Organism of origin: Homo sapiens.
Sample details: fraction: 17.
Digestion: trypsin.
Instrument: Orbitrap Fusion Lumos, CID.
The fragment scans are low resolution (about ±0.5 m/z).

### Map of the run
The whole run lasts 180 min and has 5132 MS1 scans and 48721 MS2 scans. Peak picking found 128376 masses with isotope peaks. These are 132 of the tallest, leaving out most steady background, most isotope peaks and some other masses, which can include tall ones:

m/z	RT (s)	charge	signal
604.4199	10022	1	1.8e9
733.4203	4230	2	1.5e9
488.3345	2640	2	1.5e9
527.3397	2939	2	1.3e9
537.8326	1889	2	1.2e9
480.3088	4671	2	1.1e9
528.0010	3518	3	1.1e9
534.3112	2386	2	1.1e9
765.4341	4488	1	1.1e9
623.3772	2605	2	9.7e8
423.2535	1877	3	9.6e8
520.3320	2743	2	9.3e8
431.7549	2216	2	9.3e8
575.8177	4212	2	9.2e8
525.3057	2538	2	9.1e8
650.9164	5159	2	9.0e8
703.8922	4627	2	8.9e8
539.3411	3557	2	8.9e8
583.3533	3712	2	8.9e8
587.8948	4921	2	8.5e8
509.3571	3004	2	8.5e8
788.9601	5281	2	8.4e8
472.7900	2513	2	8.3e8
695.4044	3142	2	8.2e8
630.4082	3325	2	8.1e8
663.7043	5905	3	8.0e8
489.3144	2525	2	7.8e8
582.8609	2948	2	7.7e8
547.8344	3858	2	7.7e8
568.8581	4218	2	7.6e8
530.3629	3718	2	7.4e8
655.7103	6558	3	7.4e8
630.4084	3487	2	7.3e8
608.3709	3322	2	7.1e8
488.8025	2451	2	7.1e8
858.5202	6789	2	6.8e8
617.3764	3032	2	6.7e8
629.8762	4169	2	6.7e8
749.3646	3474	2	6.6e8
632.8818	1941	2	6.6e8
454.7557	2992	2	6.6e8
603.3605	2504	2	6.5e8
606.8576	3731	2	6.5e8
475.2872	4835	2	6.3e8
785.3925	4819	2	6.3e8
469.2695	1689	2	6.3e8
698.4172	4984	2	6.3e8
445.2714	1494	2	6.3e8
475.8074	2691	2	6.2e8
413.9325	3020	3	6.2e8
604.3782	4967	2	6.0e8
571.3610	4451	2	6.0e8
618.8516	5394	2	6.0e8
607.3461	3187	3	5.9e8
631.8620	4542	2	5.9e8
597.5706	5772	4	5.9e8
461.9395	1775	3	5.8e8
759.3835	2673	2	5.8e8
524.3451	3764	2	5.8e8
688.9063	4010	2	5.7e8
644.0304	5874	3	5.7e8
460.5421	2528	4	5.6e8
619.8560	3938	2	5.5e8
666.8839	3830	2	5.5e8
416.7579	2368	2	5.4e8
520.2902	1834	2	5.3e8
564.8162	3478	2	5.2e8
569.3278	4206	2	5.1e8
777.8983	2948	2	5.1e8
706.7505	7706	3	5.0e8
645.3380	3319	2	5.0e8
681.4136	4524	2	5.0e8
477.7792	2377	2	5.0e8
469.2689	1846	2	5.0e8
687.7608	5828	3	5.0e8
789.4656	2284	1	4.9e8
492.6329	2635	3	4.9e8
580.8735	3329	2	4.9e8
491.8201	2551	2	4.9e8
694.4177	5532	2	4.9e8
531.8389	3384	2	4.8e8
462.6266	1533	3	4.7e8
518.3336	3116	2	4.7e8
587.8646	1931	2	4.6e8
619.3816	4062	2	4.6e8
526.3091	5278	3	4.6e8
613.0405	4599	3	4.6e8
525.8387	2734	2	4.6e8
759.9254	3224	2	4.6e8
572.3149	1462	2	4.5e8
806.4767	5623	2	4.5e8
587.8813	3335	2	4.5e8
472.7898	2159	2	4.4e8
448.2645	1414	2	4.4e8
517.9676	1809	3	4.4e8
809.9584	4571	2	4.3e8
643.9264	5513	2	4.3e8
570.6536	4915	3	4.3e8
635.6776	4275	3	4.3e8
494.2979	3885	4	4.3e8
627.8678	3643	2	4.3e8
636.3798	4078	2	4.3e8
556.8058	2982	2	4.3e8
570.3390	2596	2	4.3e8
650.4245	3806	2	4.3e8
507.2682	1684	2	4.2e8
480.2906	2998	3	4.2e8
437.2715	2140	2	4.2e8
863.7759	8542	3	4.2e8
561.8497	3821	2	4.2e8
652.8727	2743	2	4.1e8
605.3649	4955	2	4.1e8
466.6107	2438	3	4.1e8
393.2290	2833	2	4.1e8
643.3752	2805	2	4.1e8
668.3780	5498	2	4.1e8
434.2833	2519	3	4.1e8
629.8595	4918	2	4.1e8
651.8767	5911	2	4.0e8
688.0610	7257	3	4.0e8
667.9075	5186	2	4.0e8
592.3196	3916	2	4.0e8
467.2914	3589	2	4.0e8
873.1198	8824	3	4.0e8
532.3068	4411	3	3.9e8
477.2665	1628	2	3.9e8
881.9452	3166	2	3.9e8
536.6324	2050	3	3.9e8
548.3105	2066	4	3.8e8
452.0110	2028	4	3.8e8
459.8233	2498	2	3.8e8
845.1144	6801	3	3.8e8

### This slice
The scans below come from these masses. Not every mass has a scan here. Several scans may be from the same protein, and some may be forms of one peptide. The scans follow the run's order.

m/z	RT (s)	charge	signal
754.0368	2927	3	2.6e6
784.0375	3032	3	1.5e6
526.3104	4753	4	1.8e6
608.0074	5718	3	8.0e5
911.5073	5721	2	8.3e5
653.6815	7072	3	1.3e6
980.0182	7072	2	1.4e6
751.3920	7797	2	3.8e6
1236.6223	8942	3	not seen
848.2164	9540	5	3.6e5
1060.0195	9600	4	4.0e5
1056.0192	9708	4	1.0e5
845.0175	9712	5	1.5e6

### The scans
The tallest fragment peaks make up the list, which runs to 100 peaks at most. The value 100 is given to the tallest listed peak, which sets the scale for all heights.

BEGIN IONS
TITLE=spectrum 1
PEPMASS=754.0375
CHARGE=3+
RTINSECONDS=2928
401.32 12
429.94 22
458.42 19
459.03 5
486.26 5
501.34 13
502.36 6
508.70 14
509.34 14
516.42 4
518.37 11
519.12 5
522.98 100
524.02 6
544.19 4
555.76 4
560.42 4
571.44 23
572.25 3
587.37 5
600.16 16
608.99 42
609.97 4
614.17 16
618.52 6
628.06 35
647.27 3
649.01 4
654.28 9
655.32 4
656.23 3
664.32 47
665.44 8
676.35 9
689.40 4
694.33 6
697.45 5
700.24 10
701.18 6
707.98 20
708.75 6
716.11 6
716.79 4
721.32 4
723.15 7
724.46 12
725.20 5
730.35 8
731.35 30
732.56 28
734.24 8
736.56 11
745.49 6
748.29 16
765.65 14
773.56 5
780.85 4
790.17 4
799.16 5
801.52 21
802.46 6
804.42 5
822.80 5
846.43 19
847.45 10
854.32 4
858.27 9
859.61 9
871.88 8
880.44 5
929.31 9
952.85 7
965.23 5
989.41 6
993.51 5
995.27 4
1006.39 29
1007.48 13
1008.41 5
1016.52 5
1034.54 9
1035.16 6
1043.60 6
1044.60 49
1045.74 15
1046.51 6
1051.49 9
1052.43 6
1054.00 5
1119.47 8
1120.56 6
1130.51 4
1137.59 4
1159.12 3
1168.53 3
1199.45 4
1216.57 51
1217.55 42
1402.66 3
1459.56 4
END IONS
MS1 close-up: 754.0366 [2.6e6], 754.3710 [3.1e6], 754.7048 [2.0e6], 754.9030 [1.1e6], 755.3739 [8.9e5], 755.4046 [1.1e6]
Best hit: [TMT6plex]-TGIYHGGEPLC[Carbamidomethyl]DNVNTQR - high
From: Phosphatidylinositol 4,5-bisphosphate 3-kinase catalytic subunit alpha isoform (PIK3CA, P42336)
Fragment assignments: 401.32: b5 2+, 429.94: b6 2+, 458.42: b7 2+, 501.34: b3, 518.37: y4, 522.98: b8 2+, 560.42: y9 2+, 571.44: b9 2+, 608.99: y10 2+, 628.06: b10 2+, 664.32: b4, 665.44: b4 isotope, 707.98: b11 2+, 730.35: y13 2+, 731.35: y6, 748.29: precursor-H2O 3+, 765.65: b12 2+, 801.52: b5, 802.46: b5 isotope, 846.43: y7, 847.45: y7 isotope, 880.44: y15 2+, 929.31: b15 2+, 989.41: y8-NH3, 1006.39: y8, 1007.48: y8 isotope, 1034.54: b17-H2O 2+, 1043.60: b17 2+, 1044.60: b8, 1045.74: b8 isotope, 1119.47: y9, 1120.56: y9 isotope, 1216.57: y10, 1217.55: y10 isotope, 1402.66: y12

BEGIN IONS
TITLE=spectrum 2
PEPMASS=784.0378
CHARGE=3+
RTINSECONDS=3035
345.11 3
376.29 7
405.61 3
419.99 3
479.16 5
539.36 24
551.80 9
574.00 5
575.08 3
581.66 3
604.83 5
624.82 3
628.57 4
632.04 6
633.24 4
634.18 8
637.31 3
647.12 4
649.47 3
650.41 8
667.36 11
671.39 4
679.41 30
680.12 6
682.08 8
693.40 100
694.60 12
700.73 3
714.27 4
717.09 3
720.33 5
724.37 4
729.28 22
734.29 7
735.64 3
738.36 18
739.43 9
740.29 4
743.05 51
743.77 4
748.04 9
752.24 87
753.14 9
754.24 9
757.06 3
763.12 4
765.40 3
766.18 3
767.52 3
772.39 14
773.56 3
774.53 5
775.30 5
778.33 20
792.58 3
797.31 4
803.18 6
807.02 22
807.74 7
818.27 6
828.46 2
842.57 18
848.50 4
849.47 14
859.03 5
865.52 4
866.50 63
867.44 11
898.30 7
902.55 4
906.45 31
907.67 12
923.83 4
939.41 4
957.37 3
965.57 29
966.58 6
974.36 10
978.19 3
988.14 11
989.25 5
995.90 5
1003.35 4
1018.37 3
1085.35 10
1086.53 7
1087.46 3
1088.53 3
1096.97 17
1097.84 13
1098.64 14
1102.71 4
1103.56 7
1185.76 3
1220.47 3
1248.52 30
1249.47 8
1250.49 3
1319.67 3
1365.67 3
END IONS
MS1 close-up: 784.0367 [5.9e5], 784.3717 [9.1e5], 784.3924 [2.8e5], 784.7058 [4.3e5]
Best hit: [TMT6plex]-DC[Carbamidomethyl]EYC[Carbamidomethyl]QYHVQAQYK[TMT6plex] - high
From: Protein MCM10 homolog (MCM10, Q7L590)
Fragment assignments: 345.11: b1, 376.29: y1, 539.36: y2, 551.80: y7 2+, 634.18: b3, 650.41: y3-NH3, 667.36: y3, 693.40: b8 2+, 738.36: y4, 739.43: y4 isotope, 743.05: b9 2+, 778.33: precursor-H2O 3+, 797.31: b4, 807.02: b10 2+, 842.57: b11 2+, 848.50: y5-H2O, 849.47: y5-NH3, 859.03: y11 2+, 866.50: y5, 867.44: y5 isotope, 906.45: b12 2+, 957.37: b5, 965.57: y6, 966.58: y6 isotope, 988.14: b13 2+, 1085.35: b6, 1086.53: b6 isotope, 1102.71: y7, 1248.52: b7, 1249.47: b7 isotope

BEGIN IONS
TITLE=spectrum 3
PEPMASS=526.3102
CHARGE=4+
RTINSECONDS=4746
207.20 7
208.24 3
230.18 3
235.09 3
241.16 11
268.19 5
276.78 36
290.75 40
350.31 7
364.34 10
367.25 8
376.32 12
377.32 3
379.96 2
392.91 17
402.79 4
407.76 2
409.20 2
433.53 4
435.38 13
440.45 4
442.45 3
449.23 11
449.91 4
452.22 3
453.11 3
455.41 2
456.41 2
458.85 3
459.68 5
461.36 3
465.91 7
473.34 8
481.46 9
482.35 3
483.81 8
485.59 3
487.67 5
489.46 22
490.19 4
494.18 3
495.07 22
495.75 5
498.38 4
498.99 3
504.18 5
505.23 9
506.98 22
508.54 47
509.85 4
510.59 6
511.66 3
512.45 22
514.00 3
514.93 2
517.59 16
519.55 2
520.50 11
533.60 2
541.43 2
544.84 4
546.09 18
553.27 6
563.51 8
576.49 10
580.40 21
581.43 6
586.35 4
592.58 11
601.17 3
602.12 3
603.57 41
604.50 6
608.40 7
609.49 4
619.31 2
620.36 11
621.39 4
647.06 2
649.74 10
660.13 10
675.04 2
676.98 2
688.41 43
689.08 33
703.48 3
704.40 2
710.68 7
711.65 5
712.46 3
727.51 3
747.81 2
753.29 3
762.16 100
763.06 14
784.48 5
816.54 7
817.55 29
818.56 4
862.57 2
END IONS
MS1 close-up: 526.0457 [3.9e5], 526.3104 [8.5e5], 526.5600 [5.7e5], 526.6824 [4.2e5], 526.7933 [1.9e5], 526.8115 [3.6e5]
Best hit: [TMT6plex]-HNVFGLDLK[TMT6plex]DEK[TMT6plex] - high
From: Probable ATP-dependent RNA helicase DDX10 (DDX10, Q13206)
Fragment assignments: 241.16: b2 2+, 290.75: b3 2+, 364.34: b4 2+, 367.25: b1, 376.32: y1, 377.32: y1 isotope, 392.91: b5 2+, 449.23: b6 2+, 481.46: b2, 482.35: b2 isotope, 505.23: y2, 506.98: b7 2+, 508.54: y9 3+, 546.09: y5 2+, 576.49: b11 3+, 580.40: b3, 581.43: b3 isotope, 603.57: y6 2+, 620.36: y3, 621.39: y3 isotope, 660.13: y7 2+, 688.41: y8 2+, 727.51: b4, 762.16: y9 2+, 784.48: b5

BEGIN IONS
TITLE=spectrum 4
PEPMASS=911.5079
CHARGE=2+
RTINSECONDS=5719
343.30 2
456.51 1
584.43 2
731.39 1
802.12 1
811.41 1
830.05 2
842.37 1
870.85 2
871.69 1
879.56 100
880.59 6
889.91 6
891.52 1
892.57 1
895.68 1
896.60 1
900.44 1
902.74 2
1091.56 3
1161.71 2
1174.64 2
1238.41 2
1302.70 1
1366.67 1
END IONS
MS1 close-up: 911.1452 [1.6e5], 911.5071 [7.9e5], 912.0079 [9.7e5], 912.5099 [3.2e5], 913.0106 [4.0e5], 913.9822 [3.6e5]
Best hit: [TMT6plex]-LLQM[Oxidation]PSVVNYSGLR - fairly high
From: Inverted formin-2 (INF2, Q27J81)
Fragment assignments: 584.43: b3, 731.39: b4, 811.41: b5-NH3, 902.74: precursor-H2O 2+, 1091.56: y10

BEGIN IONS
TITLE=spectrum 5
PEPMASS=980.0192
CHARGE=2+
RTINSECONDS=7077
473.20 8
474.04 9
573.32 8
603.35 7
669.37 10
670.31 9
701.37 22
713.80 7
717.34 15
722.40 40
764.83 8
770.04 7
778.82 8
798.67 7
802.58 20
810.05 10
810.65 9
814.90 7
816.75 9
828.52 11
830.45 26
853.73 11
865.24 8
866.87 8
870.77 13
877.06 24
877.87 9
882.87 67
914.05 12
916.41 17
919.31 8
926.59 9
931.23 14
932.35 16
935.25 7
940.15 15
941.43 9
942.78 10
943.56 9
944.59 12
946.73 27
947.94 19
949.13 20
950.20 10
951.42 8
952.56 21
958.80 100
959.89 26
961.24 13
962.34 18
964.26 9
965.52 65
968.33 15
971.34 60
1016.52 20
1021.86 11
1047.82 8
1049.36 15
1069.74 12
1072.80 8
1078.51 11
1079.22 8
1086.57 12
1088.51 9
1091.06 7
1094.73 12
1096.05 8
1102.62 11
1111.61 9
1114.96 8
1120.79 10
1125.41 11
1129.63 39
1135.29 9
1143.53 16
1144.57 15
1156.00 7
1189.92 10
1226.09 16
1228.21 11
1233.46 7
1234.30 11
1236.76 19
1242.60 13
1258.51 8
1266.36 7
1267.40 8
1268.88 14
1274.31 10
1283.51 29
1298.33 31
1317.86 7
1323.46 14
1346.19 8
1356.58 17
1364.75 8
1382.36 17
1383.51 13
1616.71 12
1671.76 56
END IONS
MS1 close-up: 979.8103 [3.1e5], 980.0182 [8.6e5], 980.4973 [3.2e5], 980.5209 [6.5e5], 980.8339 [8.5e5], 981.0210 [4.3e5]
Best hit: [TMT6plex]-IMENIWQNQGLDLR - high
From: Phosphatidylinositol 4,5-bisphosphate 3-kinase catalytic subunit alpha isoform (PIK3CA, P42336)
Fragment assignments: 573.32: y5, 603.35: b3, 701.37: y6, 717.34: b4, 830.45: b5, 971.34: precursor-H2O 2+, 1016.52: b6, 1129.63: y9, 1242.60: y10, 1258.51: b8, 1356.58: y11, 1616.71: y13, 1671.76: b12

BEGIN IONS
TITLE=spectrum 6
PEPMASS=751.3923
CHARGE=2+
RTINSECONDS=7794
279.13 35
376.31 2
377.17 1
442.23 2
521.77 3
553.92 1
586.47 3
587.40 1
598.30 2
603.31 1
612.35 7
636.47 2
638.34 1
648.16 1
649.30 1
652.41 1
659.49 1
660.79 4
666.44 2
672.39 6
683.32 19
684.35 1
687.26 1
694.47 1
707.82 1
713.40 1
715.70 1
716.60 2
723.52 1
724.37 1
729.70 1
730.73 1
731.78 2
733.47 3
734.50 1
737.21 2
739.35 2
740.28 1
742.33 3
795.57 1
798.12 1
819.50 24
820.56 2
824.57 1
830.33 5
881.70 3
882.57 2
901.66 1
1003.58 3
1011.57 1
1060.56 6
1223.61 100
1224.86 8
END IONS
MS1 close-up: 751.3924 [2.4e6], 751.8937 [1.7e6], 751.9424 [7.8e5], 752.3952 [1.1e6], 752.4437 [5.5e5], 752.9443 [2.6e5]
Best hit: [TMT6plex]-LSLEFPSGYPY - high
From: Ubiquitin-conjugating enzyme E2 C (UBE2C, O00762)
Fragment assignments: 279.13: y2, 672.39: b4, 683.32: y6, 684.35: y6 isotope, 742.33: precursor-H2O 2+, 819.50: b5, 820.56: b5 isotope, 830.33: y7, 1003.58: b7, 1060.56: b8, 1223.61: b9

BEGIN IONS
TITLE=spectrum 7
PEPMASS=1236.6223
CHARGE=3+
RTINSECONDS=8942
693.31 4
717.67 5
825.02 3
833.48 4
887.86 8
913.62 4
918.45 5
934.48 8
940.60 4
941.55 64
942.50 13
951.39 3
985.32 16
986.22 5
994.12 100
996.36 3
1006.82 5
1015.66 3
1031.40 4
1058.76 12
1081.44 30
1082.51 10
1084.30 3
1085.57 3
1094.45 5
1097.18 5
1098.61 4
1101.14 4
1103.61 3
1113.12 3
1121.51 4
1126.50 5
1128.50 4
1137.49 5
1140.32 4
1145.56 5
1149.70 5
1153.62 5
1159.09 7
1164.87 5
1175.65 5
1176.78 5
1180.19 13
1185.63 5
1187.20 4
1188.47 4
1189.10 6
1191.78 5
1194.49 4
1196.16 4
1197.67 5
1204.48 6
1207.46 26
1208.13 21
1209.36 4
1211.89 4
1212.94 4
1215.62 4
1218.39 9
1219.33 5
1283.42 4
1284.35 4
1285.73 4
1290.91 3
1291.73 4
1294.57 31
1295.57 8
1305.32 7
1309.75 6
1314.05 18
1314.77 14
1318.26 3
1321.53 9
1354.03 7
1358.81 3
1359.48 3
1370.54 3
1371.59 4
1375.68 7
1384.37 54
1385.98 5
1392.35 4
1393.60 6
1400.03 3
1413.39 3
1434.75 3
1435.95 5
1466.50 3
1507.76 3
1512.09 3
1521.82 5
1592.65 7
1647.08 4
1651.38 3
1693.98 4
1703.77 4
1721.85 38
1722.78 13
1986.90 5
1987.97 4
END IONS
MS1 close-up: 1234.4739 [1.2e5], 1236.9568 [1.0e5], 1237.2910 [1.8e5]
Best hit: [TMT6plex]-LGPDDTLPGPELSAEPDGPLNVNVFTSAEELER - fairly high
From: Protein eva-1 homolog B (EVA1B, Q9NVM1)
Fragment assignments: 833.48: y7, 887.86: y16 2+, 934.48: y8, 941.55: b7, 942.50: b7 isotope, 985.32: y18-H2O 2+ or y18-NH3 2+, 994.12: y18 2+, 1058.76: y19 2+, 1081.44: y9, 1082.51: y9 isotope, 1137.49: y21 2+, 1207.46: b22 2+, 1294.57: y11, 1295.57: y11 isotope, 1314.05: b24 2+, 1321.53: b11, 1384.37: y26 2+, 1393.60: y12, 1434.75: b12, 1507.76: y13, 1521.82: b13, 1592.65: b14, 1703.77: b15-H2O, 1721.85: b15, 1722.78: b15 isotope, 1986.90: y18, 1987.97: y18 isotope

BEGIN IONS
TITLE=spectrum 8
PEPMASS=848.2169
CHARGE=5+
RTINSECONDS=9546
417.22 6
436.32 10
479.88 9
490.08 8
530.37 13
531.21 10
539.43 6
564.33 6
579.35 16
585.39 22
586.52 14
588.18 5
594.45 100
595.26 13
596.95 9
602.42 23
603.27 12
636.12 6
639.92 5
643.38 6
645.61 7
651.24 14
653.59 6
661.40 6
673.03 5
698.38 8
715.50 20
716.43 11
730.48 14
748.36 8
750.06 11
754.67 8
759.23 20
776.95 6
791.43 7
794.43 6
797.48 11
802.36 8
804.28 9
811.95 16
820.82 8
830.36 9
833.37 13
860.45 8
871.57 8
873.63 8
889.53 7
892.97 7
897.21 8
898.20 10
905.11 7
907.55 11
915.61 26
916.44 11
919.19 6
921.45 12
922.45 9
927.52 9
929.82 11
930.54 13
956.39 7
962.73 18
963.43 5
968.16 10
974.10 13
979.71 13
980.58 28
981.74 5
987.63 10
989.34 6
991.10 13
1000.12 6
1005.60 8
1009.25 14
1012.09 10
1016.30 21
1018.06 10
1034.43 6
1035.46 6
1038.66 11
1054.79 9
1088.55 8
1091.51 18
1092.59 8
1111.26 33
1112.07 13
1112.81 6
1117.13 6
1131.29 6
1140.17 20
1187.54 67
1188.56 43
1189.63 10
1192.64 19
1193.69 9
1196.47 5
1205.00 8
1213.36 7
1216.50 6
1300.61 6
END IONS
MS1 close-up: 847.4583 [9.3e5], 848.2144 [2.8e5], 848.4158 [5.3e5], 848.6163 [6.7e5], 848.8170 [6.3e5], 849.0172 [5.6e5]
Best hit: [TMT6plex]-TLSAISSSTDPTSYDGFGPFM[Oxidation]PGFDIIPYNDLPALER - fairly high
From: Ornithine aminotransferase, mitochondrial (OAT, P04181)
Fragment assignments: 417.22: y3, 585.39: y5, 594.45: y10 2+, 602.42: b4, 603.27: b4 isotope, 698.38: y6, 715.50: b5, 716.43: b5 isotope, 871.57: b7-H2O, 889.53: b7, 915.61: y16 2+, 927.52: y8, 1009.25: b18 2+, 1111.26: y19 2+, 1187.54: y10, 1188.56: y10 isotope, 1192.64: b10, 1193.69: b10 isotope, 1213.36: y21 2+

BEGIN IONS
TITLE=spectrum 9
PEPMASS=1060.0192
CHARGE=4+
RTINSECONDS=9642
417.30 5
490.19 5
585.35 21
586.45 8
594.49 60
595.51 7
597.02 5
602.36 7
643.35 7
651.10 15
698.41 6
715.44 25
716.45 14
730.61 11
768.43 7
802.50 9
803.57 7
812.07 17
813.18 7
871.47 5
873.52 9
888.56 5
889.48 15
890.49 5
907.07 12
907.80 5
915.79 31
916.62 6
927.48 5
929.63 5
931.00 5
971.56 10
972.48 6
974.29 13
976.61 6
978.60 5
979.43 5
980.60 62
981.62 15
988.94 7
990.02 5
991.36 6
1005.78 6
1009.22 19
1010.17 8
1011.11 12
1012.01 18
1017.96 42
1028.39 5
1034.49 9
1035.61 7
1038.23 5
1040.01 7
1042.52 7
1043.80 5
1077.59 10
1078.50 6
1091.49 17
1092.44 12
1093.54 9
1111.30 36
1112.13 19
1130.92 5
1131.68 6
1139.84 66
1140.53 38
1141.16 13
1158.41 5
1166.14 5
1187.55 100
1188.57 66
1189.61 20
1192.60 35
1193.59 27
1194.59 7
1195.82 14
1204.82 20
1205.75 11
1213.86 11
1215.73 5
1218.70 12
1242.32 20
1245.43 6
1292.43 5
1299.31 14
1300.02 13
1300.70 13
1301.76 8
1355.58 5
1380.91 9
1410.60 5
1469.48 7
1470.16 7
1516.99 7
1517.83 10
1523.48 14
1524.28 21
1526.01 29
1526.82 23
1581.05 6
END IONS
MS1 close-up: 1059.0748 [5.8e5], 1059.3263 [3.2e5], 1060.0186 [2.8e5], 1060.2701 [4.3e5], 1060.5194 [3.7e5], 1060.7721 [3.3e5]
Same neutral mass as scan 8, in a different charge state, but 2 min later. Recurring here: scan 8's y3, y5, y6, y8, y10, y10 2+, y16 2+ and y19 2+.
Best hit: [TMT6plex]-TLSAISSSTDPTSYDGFGPFM[Oxidation]PGFDIIPYNDLPALER - high
From: Ornithine aminotransferase, mitochondrial (OAT, P04181)
Fragment assignments: 417.30: y3, 585.35: y5, 586.45: y5 isotope, 594.49: y10 2+, 602.36: b4, 651.10: y11 2+, 698.41: y6, 715.44: b5, 716.45: b5 isotope, 802.50: b6, 871.47: b7-H2O, 889.48: b7, 890.49: b7 isotope, 915.79: y16 2+, 927.48: y8, 976.61: b8, 980.60: b17 2+, 988.94: y17 2+, 1009.22: b18 2+, 1077.59: b9, 1078.50: b9 isotope, 1111.30: y19 2+, 1139.84: y20 2+, 1187.55: y10, 1188.57: y10 isotope, 1192.60: b10, 1193.59: b10 isotope, 1299.31: y23 2+, 1300.70: y11, 1301.76: y11 isotope, 1380.91: y24 2+, 1523.48: y27 2+, 1526.01: b27 2+

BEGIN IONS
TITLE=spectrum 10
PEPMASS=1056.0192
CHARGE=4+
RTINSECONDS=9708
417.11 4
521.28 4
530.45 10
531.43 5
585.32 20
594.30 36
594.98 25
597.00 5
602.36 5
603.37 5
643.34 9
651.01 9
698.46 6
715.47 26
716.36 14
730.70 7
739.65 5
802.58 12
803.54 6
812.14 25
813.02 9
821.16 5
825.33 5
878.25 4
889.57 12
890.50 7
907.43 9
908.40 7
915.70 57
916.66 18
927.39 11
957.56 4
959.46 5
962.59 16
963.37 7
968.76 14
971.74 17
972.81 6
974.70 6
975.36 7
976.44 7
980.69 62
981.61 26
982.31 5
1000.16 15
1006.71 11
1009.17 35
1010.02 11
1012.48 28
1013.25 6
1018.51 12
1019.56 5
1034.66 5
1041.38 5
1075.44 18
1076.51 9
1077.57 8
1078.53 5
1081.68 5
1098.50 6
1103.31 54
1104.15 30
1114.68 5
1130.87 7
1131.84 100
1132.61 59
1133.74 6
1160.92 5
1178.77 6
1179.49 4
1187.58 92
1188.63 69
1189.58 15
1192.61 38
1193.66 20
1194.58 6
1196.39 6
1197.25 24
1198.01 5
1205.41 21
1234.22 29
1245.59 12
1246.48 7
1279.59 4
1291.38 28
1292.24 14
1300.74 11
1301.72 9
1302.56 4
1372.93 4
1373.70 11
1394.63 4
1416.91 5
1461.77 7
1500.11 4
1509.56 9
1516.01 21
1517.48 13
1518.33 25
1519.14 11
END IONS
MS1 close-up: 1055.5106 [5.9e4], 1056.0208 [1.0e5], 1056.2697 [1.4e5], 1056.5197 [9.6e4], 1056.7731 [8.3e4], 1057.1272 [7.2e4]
Relative to scan 9, this peptide measures about 16.00 Da lighter. Recurring here: that scan's y5, y6, y8, y10, y10 2+, y11, y11 2+ and y16 2+. Shifted by that mass, divided by the ion's charge: scan 9's y19 2+ to 1103.31, y20 2+ to 1131.84, y23 2+ to 1291.38.
Best hit: [TMT6plex]-TLSAISSSTDPTSYDGFGPFMPGFDIIPYNDLPALER - high
From: Ornithine aminotransferase, mitochondrial (OAT, P04181)
Fragment assignments: 417.11: y3, 585.32: y5, 594.30: y10 2+, 602.36: b4, 651.01: y11 2+, 698.46: y6, 715.47: b5, 716.36: b5 isotope, 802.58: b6, 803.54: b6 isotope, 889.57: b7, 890.50: b7 isotope, 915.70: y16 2+, 927.39: y8, 976.44: b8, 1000.16: b18-H2O 2+, 1009.17: b18 2+, 1103.31: y19 2+, 1131.84: y20 2+, 1187.58: y10, 1188.63: y10 isotope, 1192.61: b10, 1193.66: b10 isotope, 1205.41: y21 2+, 1291.38: y23 2+, 1300.74: y11, 1301.72: y11 isotope

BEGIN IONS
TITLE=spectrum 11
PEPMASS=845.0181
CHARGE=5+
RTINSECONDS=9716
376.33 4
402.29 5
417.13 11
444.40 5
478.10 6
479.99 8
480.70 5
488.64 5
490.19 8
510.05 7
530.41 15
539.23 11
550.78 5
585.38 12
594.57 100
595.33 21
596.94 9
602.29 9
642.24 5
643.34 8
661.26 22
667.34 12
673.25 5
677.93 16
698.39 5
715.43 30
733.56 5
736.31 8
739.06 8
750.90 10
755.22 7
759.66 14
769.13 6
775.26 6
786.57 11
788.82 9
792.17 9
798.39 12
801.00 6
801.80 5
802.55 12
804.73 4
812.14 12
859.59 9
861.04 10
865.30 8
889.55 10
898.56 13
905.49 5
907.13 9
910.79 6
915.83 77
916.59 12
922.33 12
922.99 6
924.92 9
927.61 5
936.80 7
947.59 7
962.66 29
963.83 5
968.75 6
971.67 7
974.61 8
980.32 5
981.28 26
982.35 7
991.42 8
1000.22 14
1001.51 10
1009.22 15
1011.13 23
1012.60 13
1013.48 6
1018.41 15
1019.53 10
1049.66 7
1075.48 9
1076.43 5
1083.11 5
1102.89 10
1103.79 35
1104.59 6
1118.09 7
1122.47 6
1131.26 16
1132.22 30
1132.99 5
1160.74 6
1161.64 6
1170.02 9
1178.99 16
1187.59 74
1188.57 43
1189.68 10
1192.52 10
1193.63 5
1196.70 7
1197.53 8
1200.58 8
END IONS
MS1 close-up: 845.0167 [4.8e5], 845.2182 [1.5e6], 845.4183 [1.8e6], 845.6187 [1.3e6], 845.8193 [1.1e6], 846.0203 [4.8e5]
The same neutral mass as scan 10, in a different charge state and at about the same time. Shared peaks include scan 10's b18 2+, y3, y5, y6, y8, y10, y10 2+ and y16 2+.
Best hit: [TMT6plex]-TLSAISSSTDPTSYDGFGPFMPGFDIIPYNDLPALER - fairly high
From: Ornithine aminotransferase, mitochondrial (OAT, P04181)
Fragment assignments: 417.13: y3, 444.40: b2, 585.38: y5, 594.57: y10 2+, 602.29: b4, 698.39: y6, 715.43: b5, 802.55: b6, 889.55: b7, 915.83: y16 2+, 927.61: y8, 1009.22: b18 2+, 1131.26: b20 2+, 1187.59: y10, 1188.57: y10 isotope, 1192.52: b10, 1193.63: b10 isotope

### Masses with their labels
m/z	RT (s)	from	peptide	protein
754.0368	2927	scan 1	[TMT6plex]-TGIYHGGEPLC[Carbamidomethyl]DNVNTQR	PIK3CA
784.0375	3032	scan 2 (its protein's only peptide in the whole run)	[TMT6plex]-DC[Carbamidomethyl]EYC[Carbamidomethyl]QYHVQAQYK[TMT6plex]	MCM10 (rests on one peptide)
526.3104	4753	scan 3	[TMT6plex]-HNVFGLDLK[TMT6plex]DEK[TMT6plex]	DDX10
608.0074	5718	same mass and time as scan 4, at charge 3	[TMT6plex]-LLQM[Oxidation]PSVVNYSGLR	INF2
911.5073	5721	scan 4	[TMT6plex]-LLQM[Oxidation]PSVVNYSGLR	INF2
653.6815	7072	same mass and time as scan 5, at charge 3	[TMT6plex]-IMENIWQNQGLDLR	PIK3CA
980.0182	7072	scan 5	[TMT6plex]-IMENIWQNQGLDLR	PIK3CA
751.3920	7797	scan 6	[TMT6plex]-LSLEFPSGYPY	UBE2C
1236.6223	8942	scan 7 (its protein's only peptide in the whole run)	[TMT6plex]-LGPDDTLPGPELSAEPDGPLNVNVFTSAEELER	EVA1B (rests on one peptide)
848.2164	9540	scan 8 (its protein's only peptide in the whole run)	[TMT6plex]-TLSAISSSTDPTSYDGFGPFM[Oxidation]PGFDIIPYNDLPALER	OAT (rests on one peptide)
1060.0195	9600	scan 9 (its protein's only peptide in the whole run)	[TMT6plex]-TLSAISSSTDPTSYDGFGPFM[Oxidation]PGFDIIPYNDLPALER	OAT (rests on one peptide)
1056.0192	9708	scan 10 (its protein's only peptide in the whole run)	[TMT6plex]-TLSAISSSTDPTSYDGFGPFMPGFDIIPYNDLPALER	OAT (rests on one peptide)
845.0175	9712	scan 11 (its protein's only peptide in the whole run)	[TMT6plex]-TLSAISSSTDPTSYDGFGPFMPGFDIIPYNDLPALER	OAT (rests on one peptide)

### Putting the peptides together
- Scans 1 and 5: 2 peptides of Phosphatidylinositol 4,5-bisphosphate 3-kinase catalytic subunit alpha isoform (PIK3CA, P42336). These scans cover residues 358-375 and 819-832 of its 1068 residues.